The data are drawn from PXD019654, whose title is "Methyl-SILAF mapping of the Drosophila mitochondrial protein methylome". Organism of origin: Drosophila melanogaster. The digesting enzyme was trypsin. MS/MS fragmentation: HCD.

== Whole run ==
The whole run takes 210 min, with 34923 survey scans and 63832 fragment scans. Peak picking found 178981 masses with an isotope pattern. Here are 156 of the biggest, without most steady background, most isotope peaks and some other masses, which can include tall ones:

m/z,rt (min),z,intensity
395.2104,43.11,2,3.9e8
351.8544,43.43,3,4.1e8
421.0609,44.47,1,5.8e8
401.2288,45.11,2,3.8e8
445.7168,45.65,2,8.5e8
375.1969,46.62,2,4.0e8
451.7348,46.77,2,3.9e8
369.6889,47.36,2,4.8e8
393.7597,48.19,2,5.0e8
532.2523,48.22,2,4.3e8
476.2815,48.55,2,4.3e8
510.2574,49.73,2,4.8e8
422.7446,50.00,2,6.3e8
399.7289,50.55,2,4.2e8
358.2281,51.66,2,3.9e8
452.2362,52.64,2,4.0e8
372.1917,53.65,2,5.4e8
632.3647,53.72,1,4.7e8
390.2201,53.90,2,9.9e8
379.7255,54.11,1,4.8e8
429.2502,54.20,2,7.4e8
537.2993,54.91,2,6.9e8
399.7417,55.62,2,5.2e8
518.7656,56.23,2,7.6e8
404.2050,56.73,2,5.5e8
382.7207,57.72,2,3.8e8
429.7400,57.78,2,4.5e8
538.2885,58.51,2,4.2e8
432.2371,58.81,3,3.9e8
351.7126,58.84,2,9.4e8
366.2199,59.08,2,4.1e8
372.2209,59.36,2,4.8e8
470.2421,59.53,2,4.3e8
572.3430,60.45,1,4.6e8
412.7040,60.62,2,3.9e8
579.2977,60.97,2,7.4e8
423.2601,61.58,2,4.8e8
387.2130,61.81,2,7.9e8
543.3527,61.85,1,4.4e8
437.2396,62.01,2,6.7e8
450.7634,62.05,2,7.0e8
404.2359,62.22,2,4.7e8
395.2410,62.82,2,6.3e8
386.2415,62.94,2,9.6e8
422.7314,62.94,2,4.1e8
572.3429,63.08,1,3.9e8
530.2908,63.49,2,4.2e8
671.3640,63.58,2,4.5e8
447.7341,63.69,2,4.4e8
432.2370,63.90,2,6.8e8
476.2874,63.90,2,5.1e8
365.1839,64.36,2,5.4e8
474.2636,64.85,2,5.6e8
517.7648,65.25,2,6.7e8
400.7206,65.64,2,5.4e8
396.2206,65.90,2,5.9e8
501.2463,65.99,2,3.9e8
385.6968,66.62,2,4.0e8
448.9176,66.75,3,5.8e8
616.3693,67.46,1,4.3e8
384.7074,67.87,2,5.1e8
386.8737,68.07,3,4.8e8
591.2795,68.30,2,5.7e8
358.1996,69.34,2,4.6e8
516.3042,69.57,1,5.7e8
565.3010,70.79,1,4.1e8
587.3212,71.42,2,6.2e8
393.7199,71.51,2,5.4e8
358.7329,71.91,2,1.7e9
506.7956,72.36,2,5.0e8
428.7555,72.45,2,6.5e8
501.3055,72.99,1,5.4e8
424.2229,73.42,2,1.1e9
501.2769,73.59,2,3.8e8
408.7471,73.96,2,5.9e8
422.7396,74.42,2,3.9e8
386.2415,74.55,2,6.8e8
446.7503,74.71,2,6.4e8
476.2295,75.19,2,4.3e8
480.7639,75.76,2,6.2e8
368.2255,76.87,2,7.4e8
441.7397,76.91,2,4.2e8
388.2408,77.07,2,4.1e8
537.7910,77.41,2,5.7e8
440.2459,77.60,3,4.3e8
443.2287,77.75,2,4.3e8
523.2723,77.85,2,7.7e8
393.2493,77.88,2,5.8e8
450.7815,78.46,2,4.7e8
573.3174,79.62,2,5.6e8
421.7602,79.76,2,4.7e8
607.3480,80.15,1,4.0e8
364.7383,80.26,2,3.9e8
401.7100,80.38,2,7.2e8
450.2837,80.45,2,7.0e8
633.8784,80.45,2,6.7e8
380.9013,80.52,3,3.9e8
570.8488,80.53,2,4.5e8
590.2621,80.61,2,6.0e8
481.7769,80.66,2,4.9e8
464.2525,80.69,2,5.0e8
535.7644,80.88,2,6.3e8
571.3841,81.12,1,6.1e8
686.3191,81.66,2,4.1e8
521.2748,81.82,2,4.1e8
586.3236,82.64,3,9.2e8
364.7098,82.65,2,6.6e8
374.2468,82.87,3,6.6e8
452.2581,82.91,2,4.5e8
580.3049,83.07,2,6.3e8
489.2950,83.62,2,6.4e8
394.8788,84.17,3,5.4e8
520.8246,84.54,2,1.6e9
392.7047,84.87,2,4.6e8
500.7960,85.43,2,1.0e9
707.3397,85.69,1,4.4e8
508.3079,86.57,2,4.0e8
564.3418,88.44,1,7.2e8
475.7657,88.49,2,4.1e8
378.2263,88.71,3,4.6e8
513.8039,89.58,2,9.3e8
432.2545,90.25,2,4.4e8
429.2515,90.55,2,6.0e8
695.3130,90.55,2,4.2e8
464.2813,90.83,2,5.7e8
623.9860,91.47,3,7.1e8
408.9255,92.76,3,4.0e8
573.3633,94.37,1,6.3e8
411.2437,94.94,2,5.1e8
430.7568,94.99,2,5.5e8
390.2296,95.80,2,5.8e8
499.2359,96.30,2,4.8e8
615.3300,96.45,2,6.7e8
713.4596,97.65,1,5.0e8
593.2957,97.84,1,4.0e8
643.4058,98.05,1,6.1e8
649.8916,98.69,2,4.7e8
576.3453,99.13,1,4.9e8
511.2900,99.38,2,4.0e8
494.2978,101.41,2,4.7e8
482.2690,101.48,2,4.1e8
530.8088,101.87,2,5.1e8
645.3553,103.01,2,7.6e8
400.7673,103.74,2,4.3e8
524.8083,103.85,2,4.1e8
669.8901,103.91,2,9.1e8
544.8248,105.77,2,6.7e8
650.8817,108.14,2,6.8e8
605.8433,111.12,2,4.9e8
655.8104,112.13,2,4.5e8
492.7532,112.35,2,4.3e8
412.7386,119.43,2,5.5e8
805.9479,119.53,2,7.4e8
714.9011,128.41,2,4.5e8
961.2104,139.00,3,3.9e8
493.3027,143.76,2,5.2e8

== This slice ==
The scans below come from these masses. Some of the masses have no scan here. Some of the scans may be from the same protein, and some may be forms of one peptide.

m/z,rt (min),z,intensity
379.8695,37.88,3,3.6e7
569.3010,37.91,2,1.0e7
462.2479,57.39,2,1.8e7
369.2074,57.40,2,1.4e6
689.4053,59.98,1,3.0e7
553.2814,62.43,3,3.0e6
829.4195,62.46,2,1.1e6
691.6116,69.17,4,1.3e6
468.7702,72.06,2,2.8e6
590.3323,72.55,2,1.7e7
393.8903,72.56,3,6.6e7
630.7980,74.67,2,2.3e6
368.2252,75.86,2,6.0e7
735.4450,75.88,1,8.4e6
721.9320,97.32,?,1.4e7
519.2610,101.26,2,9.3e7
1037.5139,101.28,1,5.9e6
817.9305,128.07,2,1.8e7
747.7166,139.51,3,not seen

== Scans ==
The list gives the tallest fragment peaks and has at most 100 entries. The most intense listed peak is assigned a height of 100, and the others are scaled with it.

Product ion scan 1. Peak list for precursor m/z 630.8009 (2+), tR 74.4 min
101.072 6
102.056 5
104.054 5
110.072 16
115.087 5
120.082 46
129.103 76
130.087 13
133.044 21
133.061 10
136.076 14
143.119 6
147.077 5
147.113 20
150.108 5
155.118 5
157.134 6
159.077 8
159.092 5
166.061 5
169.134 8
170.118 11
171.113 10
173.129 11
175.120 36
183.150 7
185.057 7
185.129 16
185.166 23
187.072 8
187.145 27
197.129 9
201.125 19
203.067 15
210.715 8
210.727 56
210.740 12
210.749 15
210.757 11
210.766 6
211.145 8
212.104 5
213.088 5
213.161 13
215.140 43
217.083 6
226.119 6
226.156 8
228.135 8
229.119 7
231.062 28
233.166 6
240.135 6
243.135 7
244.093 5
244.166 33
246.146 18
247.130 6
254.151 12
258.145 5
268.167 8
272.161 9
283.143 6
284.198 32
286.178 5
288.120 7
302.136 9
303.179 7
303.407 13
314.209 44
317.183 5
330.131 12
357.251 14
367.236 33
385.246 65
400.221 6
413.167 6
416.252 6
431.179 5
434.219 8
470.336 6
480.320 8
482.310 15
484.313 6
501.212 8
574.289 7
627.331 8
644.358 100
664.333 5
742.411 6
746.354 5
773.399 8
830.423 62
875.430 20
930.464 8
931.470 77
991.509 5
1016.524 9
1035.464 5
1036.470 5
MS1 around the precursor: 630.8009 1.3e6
Ion assignments:
Imm-Q	101.072
Imm-E	102.056
Imm-M	104.054
y1	175.120
a2	203.067
b2	231.062
VTG-H2O internal	240.135
VTG internal	258.145
TGE internal	288.120
a3	302.136
y2	303.179
b3	330.131
b4-H2O	413.167
b4	431.179
y3	434.219
y5-NH3	627.331
y5	644.358
y6	773.399
y7	830.423
y8	931.470
Leading candidate: DDVTGEPLMQR
Confidence: 99%
Protein: GTP:AMP phosphotransferase, mitochondrial (Ak3, Q9VGU6)

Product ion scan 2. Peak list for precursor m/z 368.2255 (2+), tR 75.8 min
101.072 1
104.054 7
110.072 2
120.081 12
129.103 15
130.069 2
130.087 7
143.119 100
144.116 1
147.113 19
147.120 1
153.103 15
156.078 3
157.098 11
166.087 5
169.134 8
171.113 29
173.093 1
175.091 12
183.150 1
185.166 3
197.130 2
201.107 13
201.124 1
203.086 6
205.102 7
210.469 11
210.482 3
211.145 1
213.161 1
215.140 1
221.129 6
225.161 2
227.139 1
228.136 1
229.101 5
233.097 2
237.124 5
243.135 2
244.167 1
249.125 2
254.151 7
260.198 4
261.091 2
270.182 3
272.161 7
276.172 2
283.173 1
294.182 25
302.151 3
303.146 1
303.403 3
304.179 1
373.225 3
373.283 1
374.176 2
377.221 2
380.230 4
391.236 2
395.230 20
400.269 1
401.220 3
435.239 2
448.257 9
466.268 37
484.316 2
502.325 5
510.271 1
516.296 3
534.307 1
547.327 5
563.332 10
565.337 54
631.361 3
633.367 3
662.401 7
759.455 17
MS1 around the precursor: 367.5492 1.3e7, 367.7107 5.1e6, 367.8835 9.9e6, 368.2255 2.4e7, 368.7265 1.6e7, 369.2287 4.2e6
Ion assignments:
Imm-F	120.081
y1-H2O	129.103
y1-NH3	130.087
a2	143.119
y1	147.113
b2-H2O	153.103
b2	171.113
AT internal	173.093
LV-CO internal	185.166
LV internal	213.161
TF-CO internal	221.129
TF internal	249.125
VAT-H2O internal	254.151
b3	270.182
VAT internal	272.161
y2-H2O	276.172
y5++	283.173
y2	294.182
y3-H2O	377.221
y3	395.230
y4-H2O	448.257
y4	466.268
y5-H2O	547.327
y5	565.337
Leading candidate: GLVATFK
Confidence: 98%
Protein: GTP:AMP phosphotransferase, mitochondrial (Ak3, Q9VGU6)
Likely also present: LPMPVYRPK (3+), giving b2 211.145, y2 244.167, y3 400.269, y4 563.332, y5 662.401, y6 759.455

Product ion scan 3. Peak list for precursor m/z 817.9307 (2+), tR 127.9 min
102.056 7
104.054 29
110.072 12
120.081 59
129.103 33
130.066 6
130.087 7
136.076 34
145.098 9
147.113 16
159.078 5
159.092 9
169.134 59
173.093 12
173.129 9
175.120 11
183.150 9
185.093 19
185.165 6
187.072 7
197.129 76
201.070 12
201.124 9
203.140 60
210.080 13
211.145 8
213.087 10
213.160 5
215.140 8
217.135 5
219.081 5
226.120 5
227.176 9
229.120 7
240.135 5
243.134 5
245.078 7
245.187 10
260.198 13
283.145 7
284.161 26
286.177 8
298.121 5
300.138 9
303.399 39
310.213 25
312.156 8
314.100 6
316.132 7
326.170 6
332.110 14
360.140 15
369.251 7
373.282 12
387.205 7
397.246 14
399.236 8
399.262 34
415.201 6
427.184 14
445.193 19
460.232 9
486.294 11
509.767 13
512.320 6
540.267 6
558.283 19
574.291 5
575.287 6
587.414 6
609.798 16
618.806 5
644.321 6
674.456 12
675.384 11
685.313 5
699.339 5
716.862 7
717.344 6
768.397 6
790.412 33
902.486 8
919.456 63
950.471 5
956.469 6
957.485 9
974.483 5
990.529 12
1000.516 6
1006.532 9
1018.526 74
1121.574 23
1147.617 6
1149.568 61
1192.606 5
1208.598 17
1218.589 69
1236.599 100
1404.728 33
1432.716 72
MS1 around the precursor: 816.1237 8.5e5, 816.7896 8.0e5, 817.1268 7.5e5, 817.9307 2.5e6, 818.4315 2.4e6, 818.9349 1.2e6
Ion assignments:
Imm-E	102.056
Imm-M	104.054
Imm-Y	136.076
PV-CO internal	169.134
SP internal	185.093
VI-CO internal	185.165
PV internal	197.129
MS-H2O internal	201.070
EV-CO internal	201.124
y2	203.140
VI internal	213.160
LE-CO internal	215.140
MS internal	219.081
EV internal	229.120
LE internal	243.134
DE internal	245.078
SPV internal	284.161
MSP-H2O internal	298.121
PVI internal	310.213
MSP internal	316.132
SPVI internal	397.246
b3	399.236
y4	399.262
VMSP internal	415.201
b7++	460.232
y5	486.294
b8++	509.767
b4	512.320
b9++	575.287
b10-H2O++	609.798
b10++	618.806
b5	675.384
b12++	716.862
b6	790.412
b7	919.456
a8	990.529
b8-H2O	1000.516
b8	1018.526
a9	1121.574
b9	1149.568
a10	1208.598
b10-H2O	1218.589
b10	1236.599
a12	1404.728
b12	1432.716
Leading candidate: RLELYDEVMSPVIA
Confidence: 99%
Protein: GTP:AMP phosphotransferase, mitochondrial (Ak3, Q9VGU6)

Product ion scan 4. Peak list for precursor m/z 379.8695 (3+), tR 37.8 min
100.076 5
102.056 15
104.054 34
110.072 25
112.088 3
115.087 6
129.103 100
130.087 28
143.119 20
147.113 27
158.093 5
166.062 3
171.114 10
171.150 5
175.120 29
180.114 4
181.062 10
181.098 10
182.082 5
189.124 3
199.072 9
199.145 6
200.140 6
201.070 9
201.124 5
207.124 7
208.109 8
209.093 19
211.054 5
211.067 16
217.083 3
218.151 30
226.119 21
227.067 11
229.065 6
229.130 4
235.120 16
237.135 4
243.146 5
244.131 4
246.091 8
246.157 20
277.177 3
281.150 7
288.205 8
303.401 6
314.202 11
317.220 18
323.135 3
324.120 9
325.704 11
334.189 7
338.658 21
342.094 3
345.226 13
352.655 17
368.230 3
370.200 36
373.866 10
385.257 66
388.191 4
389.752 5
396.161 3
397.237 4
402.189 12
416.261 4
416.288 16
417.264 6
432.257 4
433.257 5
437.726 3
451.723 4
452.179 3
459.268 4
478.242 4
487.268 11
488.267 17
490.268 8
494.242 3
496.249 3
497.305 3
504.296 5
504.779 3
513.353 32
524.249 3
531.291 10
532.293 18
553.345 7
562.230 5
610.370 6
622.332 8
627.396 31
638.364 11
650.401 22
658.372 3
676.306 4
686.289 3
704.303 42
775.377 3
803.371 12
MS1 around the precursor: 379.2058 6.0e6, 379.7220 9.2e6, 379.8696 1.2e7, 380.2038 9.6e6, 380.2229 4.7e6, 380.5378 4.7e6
Ion assignments:
a1	102.056
Imm-H	110.072
y1-H2O	129.103
y1-NH3	130.087
y1	147.113
y2-H2O	200.140
y2-NH3	201.124
a2	217.083
y2	218.151
b2-H2O	227.067
y5++	277.177
y3	317.220
y6++	325.704
PHV internal	334.189
b3-H2O	342.094
b6-H2O++	352.655
p-H2O+++	373.866
y7++	389.752
b7-H2O++	402.189
y4	416.288
PHVV internal	433.257
b8-H2O++	451.723
DKPH internal	478.242
b9++	496.249
PHVVA internal	504.296
y9++	504.779
y5	553.345
y6	650.401
b6-H2O	704.303
b7-H2O	803.371
Leading candidate: EDDKPHVVAK
Confidence: 99%
Protein: GTP:AMP phosphotransferase, mitochondrial (Ak3, Q9VGU6)

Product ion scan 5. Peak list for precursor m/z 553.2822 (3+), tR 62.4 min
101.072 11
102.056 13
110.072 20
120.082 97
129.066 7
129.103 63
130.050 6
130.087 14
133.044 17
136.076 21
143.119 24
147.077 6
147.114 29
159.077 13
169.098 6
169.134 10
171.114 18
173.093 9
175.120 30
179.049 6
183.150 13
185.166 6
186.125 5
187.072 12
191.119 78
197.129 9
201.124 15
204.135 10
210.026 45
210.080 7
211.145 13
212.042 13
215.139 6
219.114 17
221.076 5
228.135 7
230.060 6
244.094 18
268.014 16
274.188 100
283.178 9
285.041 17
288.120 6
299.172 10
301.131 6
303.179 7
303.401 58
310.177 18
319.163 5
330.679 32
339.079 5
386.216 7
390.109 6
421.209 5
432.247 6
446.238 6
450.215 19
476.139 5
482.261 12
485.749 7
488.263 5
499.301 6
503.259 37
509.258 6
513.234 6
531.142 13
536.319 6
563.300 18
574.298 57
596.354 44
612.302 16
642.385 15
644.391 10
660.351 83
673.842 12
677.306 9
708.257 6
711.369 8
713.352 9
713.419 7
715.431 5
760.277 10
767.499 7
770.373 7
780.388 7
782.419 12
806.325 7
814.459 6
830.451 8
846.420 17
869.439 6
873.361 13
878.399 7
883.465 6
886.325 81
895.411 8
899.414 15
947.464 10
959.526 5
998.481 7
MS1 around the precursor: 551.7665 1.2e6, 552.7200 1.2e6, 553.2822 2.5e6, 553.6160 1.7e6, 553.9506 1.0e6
Ion assignments:
Imm-Q	101.072
Imm-E	102.056
a2	169.134
y1	175.120
b2	197.129
y2	303.179
y5++	330.679
y3-CH4SO	386.216
y3	450.215
y4-CH4SO	499.301
y4	563.300
y5-CH4SO	596.354
b6	612.302
y5	660.351
b7	711.369
y7-CH4SO	782.419
y7	846.420
b9	869.439
y8-CH4SO	883.465
y8	947.464
b10	998.481
Leading candidate: VPGKDDVTGEPLM[Oxidation]QR
Confidence: 99%
Protein: GTP:AMP phosphotransferase, mitochondrial (Ak3, Q9VGU6)

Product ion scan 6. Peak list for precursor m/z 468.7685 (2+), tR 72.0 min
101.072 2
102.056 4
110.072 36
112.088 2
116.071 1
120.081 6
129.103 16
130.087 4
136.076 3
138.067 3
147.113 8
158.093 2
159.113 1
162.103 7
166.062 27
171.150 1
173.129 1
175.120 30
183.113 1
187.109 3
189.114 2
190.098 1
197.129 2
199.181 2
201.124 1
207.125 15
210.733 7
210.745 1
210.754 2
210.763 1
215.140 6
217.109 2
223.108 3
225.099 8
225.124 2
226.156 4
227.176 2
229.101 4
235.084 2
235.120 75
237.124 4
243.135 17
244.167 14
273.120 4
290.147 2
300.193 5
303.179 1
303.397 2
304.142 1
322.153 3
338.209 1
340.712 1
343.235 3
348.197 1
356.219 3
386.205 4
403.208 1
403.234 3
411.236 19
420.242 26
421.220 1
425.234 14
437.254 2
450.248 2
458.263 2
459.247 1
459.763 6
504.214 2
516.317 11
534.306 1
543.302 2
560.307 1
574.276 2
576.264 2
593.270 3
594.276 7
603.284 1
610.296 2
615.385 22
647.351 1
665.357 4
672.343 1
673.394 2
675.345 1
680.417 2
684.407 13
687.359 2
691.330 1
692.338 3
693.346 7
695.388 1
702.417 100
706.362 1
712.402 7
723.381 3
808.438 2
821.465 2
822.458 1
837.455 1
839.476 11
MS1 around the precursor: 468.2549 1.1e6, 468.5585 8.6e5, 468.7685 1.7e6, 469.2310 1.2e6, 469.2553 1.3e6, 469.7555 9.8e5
Ion assignments:
Imm-H	110.072
Imm-R-NH3	112.088
y1-NH3	158.093
SV-CO internal	159.113
y1	175.120
SV internal	187.109
II-CO internal	199.181
a2	207.125
b2-H2O	217.109
HS internal	225.099
II internal	227.176
b2	235.120
y2-NH3	273.120
y2	290.147
SVI internal	300.193
b3-H2O	304.142
b3	322.153
y3-NH3	386.205
b4-H2O	403.208
y3	403.234
y7-H2O++	411.236
y7++	420.242
b4	421.220
HSVI internal	437.254
p-H2O++	459.763
y4	516.317
b5	534.306
y5	615.385
y6-H2O	684.407
y6	702.417
y7-H2O	821.465
y7-NH3	822.458
y7	839.476
Leading candidate: PHSVIIDR
Confidence: 99%
Protein: GTP:AMP phosphotransferase, mitochondrial (Ak3, Q9VGU6)

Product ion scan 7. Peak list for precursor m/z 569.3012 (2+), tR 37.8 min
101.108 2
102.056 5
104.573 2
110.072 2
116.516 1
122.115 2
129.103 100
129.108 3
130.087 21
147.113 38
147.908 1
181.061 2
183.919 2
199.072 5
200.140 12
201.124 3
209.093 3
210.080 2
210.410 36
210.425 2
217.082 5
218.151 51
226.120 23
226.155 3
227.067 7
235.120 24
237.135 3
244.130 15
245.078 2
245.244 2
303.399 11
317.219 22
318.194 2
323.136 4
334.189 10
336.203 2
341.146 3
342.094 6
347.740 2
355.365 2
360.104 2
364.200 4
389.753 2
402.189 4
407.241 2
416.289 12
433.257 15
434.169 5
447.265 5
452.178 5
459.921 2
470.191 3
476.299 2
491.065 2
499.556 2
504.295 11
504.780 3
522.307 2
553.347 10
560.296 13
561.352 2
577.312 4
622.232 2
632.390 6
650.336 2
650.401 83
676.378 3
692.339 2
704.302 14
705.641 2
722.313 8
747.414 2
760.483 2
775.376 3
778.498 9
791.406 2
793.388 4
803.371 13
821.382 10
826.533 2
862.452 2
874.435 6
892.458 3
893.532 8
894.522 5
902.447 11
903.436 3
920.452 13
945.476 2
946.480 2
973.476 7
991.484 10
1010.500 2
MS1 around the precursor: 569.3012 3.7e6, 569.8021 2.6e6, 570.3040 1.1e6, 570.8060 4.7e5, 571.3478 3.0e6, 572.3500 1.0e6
Same neutral mass as scan 4, at another charge and at about the same time. The peaks in common include that scan's y1, y2, y3, y4, y5, y6, y7++ and y9++.
Ion assignments:
Imm-K	101.108
a1	102.056
Imm-H	110.072
y1-H2O	129.103
y1-NH3	130.087
y1	147.113
y2-H2O	200.140
y2-NH3	201.124
a2	217.082
y2	218.151
KP internal	226.155
b2-H2O	227.067
PH internal	235.120
HV internal	237.135
DK internal	244.130
b2	245.078
y3	317.219
PHV internal	334.189
HVV internal	336.203
b3-H2O	342.094
b3	360.104
y7++	389.753
b7-H2O++	402.189
HVVA internal	407.241
y4	416.289
PHVV internal	433.257
y8++	447.265
b4-H2O	470.191
PHVVA internal	504.295
y9++	504.780
y5	553.347
p-H2O++	560.296
y6	650.401
b6-H2O	704.302
b6	722.313
y7	778.498
a7	793.388
b7-H2O	803.371
b7	821.382
a8	892.458
y8	893.532
b8-H2O	902.447
b8	920.452
b9-H2O	973.476
b9	991.484
Leading candidate: EDDKPHVVAK
Confidence: 99%
Protein: GTP:AMP phosphotransferase, mitochondrial (Ak3, Q9VGU6)

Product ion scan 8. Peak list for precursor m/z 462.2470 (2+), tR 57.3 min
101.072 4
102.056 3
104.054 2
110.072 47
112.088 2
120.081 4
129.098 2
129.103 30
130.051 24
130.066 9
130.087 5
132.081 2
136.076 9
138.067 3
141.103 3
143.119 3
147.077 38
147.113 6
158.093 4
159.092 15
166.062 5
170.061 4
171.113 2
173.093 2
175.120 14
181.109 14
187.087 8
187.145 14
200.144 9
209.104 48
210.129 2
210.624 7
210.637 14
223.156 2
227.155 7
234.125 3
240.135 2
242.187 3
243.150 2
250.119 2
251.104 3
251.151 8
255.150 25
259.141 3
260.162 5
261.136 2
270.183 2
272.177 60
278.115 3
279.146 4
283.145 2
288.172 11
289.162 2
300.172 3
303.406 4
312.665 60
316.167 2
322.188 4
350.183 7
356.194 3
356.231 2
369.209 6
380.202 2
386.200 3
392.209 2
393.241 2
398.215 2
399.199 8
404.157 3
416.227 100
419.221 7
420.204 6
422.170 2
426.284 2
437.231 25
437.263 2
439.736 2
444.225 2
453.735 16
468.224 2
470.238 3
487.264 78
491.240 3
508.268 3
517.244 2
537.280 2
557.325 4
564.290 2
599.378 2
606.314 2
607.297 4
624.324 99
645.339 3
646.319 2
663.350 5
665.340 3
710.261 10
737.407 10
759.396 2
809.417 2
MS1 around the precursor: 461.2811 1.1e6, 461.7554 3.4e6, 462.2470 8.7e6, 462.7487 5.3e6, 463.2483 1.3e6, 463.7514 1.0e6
Ion assignments:
Imm-H	110.072
Imm-R-NH3	112.088
y1-NH3	158.093
Imm-W	159.092
y1	175.120
HA-CO internal	181.109
HA internal	209.104
IH-CO internal	223.156
IH internal	251.151
a2	272.177
b2	300.172
y6++	312.665
IHA internal	322.188
y7++	369.209
y4-H2O	398.215
y4-NH3	399.199
y4	416.227
b3-H2O	419.221
b3	437.231
p-NH3++	453.735
y5-NH3	470.238
y5	487.264
b4	508.268
y6-H2O	606.314
y6-NH3	607.297
y6	624.324
y7	737.407
Leading candidate: WIHAPSGR
Confidence: 99%
Protein: GTP:AMP phosphotransferase, mitochondrial (Ak3, Q9VGU6)

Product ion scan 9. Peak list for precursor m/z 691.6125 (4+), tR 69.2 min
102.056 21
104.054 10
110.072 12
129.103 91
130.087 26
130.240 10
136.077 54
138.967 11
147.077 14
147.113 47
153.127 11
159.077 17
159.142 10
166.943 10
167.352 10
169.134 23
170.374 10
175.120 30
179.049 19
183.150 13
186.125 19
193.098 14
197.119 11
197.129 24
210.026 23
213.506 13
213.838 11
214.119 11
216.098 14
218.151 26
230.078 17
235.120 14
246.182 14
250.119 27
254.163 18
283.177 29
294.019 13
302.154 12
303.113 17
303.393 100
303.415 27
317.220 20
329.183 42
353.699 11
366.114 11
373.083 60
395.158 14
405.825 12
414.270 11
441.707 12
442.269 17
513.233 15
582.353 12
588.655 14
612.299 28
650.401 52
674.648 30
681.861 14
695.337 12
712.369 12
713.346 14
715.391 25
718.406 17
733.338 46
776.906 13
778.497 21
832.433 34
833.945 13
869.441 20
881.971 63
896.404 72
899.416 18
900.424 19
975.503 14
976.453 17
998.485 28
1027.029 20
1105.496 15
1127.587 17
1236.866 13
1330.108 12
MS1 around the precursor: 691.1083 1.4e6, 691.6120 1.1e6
Ion assignments:
Imm-E	102.056
Imm-M	104.054
Imm-H	110.072
y1-H2O	129.103
y1-NH3	130.087
y1	147.113
a2	169.134
b2	197.129
y2	218.151
PGK internal	283.177
y3	317.220
PGKDD internal	513.233
b6	612.299
y6	650.401
y13++	776.906
y7	778.497
b9	869.441
y15++	881.971
b10	998.485
Leading candidate: VPGKDDVTGEPLMQREDDKPHVVAK as its M+3 isotope
Confidence: 90%
Protein: GTP:AMP phosphotransferase, mitochondrial (Ak3, Q9VGU6)

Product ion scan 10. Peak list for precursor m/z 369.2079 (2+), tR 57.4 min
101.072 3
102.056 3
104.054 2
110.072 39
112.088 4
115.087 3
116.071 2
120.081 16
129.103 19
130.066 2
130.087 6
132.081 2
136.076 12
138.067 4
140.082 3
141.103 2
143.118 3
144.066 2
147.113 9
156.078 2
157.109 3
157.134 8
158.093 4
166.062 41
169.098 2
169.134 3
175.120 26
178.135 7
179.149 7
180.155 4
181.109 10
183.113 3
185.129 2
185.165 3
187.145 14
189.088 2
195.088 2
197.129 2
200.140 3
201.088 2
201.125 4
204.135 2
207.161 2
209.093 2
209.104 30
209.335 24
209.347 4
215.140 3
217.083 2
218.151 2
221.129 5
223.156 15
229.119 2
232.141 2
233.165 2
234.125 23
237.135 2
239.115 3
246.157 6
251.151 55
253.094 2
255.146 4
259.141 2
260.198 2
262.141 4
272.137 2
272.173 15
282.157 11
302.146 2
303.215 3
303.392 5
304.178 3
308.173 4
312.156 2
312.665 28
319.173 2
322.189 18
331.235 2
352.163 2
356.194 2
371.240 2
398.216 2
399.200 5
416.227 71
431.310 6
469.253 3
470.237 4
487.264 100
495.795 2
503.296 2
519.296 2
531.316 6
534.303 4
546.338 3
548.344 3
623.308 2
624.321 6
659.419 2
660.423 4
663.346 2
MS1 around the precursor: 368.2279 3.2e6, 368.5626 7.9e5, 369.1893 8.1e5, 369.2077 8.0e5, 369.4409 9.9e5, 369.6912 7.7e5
Relative to scan 8, the neutral mass is about 186.08 Da lighter. The two peak together, so the shorter may have broken off the longer in the ion source. Recurring here: that scan's y1, y4, y5, y6 and y6++. Moved by the same mass: that scan's b3 to 251.151 (b2 here), b4 to 322.189 (b3 here).
Ion assignments:
Imm-H	110.072
Imm-R-NH3	112.088
AP-CO internal	141.103
y1-H2O	157.109
y1-NH3	158.093
AP internal	169.098
y1	175.120
HA-CO internal	181.109
HA internal	209.104
a2	223.156
y2	232.141
b2	251.151
y3-NH3	302.146
b3-H2O	304.178
y6++	312.665
y3	319.173
b3	322.189
y4-H2O	398.216
y4-NH3	399.200
y4	416.227
y5-H2O	469.253
y5-NH3	470.237
y5	487.264
y6	624.321
Leading candidate: IHAPSGR
Confidence: 99%
Protein: GTP:AMP phosphotransferase, mitochondrial (Ak3, Q9VGU6)

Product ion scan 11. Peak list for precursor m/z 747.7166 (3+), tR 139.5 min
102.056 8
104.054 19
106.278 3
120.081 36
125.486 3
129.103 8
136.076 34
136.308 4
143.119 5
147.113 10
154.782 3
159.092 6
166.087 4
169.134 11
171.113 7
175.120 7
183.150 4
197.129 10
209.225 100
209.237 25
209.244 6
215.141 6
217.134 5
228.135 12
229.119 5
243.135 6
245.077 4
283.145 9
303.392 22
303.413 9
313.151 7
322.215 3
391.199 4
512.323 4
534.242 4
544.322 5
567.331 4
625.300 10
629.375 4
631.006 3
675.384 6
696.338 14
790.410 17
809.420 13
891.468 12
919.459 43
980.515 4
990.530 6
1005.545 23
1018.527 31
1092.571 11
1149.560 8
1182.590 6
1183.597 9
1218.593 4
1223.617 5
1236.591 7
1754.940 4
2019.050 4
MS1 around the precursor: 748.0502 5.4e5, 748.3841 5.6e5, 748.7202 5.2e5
Compared with scan 3, the neutral mass is about 606.28 Da heavier. Recurring here: that scan's b4, b5, b6, b7, b8, b9 and b10. Shifted by that mass: that scan's y2 to 809.420 (y6 here), y4 to 1005.545 (y8 here), y5 to 1092.571 (y9 here).
Ion assignments:
Imm-E	102.056
Imm-M	104.054
y1-H2O	129.103
Imm-Y	136.076
y1	147.113
Imm-W	159.092
PV-CO internal	169.134
PV internal	197.129
LE-CO internal	215.141
EV internal	229.119
LE internal	243.135
DE internal	245.077
y4++	313.151
b4	512.323
PVIAW internal	567.331
y4	625.300
b5	675.384
y5	696.338
b6	790.410
y6	809.420
y7-NH3	891.468
b7	919.459
a8	990.530
y8	1005.545
b8	1018.527
y9	1092.571
b9	1149.560
b10-H2O	1218.593
y10	1223.617
b10	1236.591
Leading candidate: RLELYDEVMSPVIAWYEK
Confidence: 99%
Protein: GTP:AMP phosphotransferase, mitochondrial (Ak3, Q9VGU6)

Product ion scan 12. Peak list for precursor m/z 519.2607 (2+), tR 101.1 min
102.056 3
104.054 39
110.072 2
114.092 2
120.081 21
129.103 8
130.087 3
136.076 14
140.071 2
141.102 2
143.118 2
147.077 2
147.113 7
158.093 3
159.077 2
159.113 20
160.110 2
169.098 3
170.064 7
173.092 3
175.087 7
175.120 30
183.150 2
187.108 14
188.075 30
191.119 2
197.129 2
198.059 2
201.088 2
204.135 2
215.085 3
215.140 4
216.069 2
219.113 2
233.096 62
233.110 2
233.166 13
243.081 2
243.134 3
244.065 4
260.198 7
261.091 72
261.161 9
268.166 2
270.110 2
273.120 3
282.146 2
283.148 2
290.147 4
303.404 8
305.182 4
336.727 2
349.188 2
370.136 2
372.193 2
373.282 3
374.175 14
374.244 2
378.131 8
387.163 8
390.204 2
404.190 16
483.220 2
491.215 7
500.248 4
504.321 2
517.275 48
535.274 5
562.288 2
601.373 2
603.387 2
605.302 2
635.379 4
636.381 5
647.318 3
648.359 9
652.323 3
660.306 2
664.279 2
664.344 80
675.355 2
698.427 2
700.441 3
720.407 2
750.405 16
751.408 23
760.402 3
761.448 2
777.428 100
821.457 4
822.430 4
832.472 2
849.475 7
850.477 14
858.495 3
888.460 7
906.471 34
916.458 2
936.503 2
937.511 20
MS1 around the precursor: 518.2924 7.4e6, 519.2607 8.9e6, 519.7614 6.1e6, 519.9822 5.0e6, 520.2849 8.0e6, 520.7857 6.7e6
Ion assignments:
Imm-E	102.056
Imm-M	104.054
Imm-F	120.081
y1-NH3	158.093
y1	175.120
EL-CO internal	215.140
a2	233.096
LF-CO internal	233.166
b2-H2O	243.081
EL internal	243.134
b2	261.091
LF internal	261.161
y2-NH3	273.120
y2	290.147
ELF-H2O internal	372.193
b3	374.175
LFL internal	374.244
y3-NH3	387.163
ELF internal	390.204
y3	404.190
y4-NH3	500.248
y4	517.275
y5-NH3	647.318
y5	664.344
y6-NH3	760.402
y6	777.428
y7-H2O	888.460
y7	906.471
Leading candidate: MELFLNDR
Confidence: 99%
Protein: GTP:AMP phosphotransferase, mitochondrial (Ak3, Q9VGU6)

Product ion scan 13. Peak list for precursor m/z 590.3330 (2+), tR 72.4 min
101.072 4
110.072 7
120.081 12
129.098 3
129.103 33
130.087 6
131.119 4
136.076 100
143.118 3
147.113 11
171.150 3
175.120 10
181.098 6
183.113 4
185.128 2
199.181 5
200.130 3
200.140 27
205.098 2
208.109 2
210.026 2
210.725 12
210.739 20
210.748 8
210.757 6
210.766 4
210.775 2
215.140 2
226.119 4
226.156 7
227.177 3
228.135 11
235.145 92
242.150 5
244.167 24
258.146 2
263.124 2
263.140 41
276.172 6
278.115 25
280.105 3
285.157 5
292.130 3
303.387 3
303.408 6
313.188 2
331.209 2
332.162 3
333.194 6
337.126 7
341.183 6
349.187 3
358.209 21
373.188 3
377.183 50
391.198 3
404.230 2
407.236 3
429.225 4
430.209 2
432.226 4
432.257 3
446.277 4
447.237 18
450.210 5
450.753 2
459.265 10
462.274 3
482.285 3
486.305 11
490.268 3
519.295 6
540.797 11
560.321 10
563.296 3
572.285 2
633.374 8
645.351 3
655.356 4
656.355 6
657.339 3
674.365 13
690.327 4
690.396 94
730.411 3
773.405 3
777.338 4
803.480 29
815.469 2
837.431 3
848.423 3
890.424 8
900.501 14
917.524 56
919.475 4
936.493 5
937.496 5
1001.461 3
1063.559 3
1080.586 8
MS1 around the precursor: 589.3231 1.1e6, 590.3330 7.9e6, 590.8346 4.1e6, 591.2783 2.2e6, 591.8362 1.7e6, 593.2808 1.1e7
Ion assignments:
Imm-F	120.081
y1-H2O	129.103
y1-NH3	130.087
Imm-Y	136.076
y1	147.113
NI-CO internal	200.140
GF internal	205.098
y2-H2O	226.156
NI internal	228.135
a2	235.145
y2	244.167
b2	263.140
FK internal	276.172
YN internal	278.115
NIG internal	285.157
GFK internal	333.194
y3-NH3	341.183
a3	349.187
y3	358.209
b3	377.183
YNI internal	391.198
NIGF internal	432.226
IGFK internal	446.277
GFKN internal	447.237
y8-NH3++	450.753
y8++	459.265
a4	462.274
y4	486.305
b4	490.268
y9++	540.797
y5	633.374
y6	690.396
y7	803.480
y8-NH3	900.501
y8	917.524
b8-NH3	919.475
b8	936.493
b8 isotope	937.496
y9-NH3	1063.559
y9	1080.586
Leading candidate: VYNIGFKNPK
Confidence: 99%
Protein: GTP:AMP phosphotransferase, mitochondrial (Ak3, Q9VGU6)

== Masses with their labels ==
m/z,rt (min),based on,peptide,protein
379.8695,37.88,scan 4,EDDKPHVVAK,Ak3
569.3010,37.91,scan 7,EDDKPHVVAK,Ak3
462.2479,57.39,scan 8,WIHAPSGR,Ak3
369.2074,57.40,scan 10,IHAPSGR,Ak3
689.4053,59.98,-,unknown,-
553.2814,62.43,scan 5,VPGKDDVTGEPLM[Oxidation]QR,Ak3
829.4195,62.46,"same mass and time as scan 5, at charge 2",VPGKDDVTGEPLM[Oxidation]QR,Ak3
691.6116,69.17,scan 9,VPGKDDVTGEPLMQREDDKPHVVAK as its M+3 isotope,Ak3
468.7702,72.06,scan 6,PHSVIIDR,Ak3
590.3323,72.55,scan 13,VYNIGFKNPK,Ak3
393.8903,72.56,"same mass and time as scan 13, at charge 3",VYNIGFKNPK,Ak3
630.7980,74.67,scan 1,DDVTGEPLMQR,Ak3
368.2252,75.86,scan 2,GLVATFK,Ak3
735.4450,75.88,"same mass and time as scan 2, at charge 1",GLVATFK,Ak3
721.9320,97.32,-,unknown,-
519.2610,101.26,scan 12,MELFLNDR,Ak3
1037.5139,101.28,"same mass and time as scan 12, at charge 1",MELFLNDR,Ak3
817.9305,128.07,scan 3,RLELYDEVMSPVIA,Ak3
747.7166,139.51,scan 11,RLELYDEVMSPVIAWYEK,Ak3

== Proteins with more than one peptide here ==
- Scans 1, 2, 3, 4, 5, 6, 7, 8, 9, 10, 11, 12 and 13: 12 peptides of GTP:AMP phosphotransferase, mitochondrial (Ak3, Q9VGU6). These scans cover residues 115-122, 127-187, 189-195 and 206-213 of its 216 residues.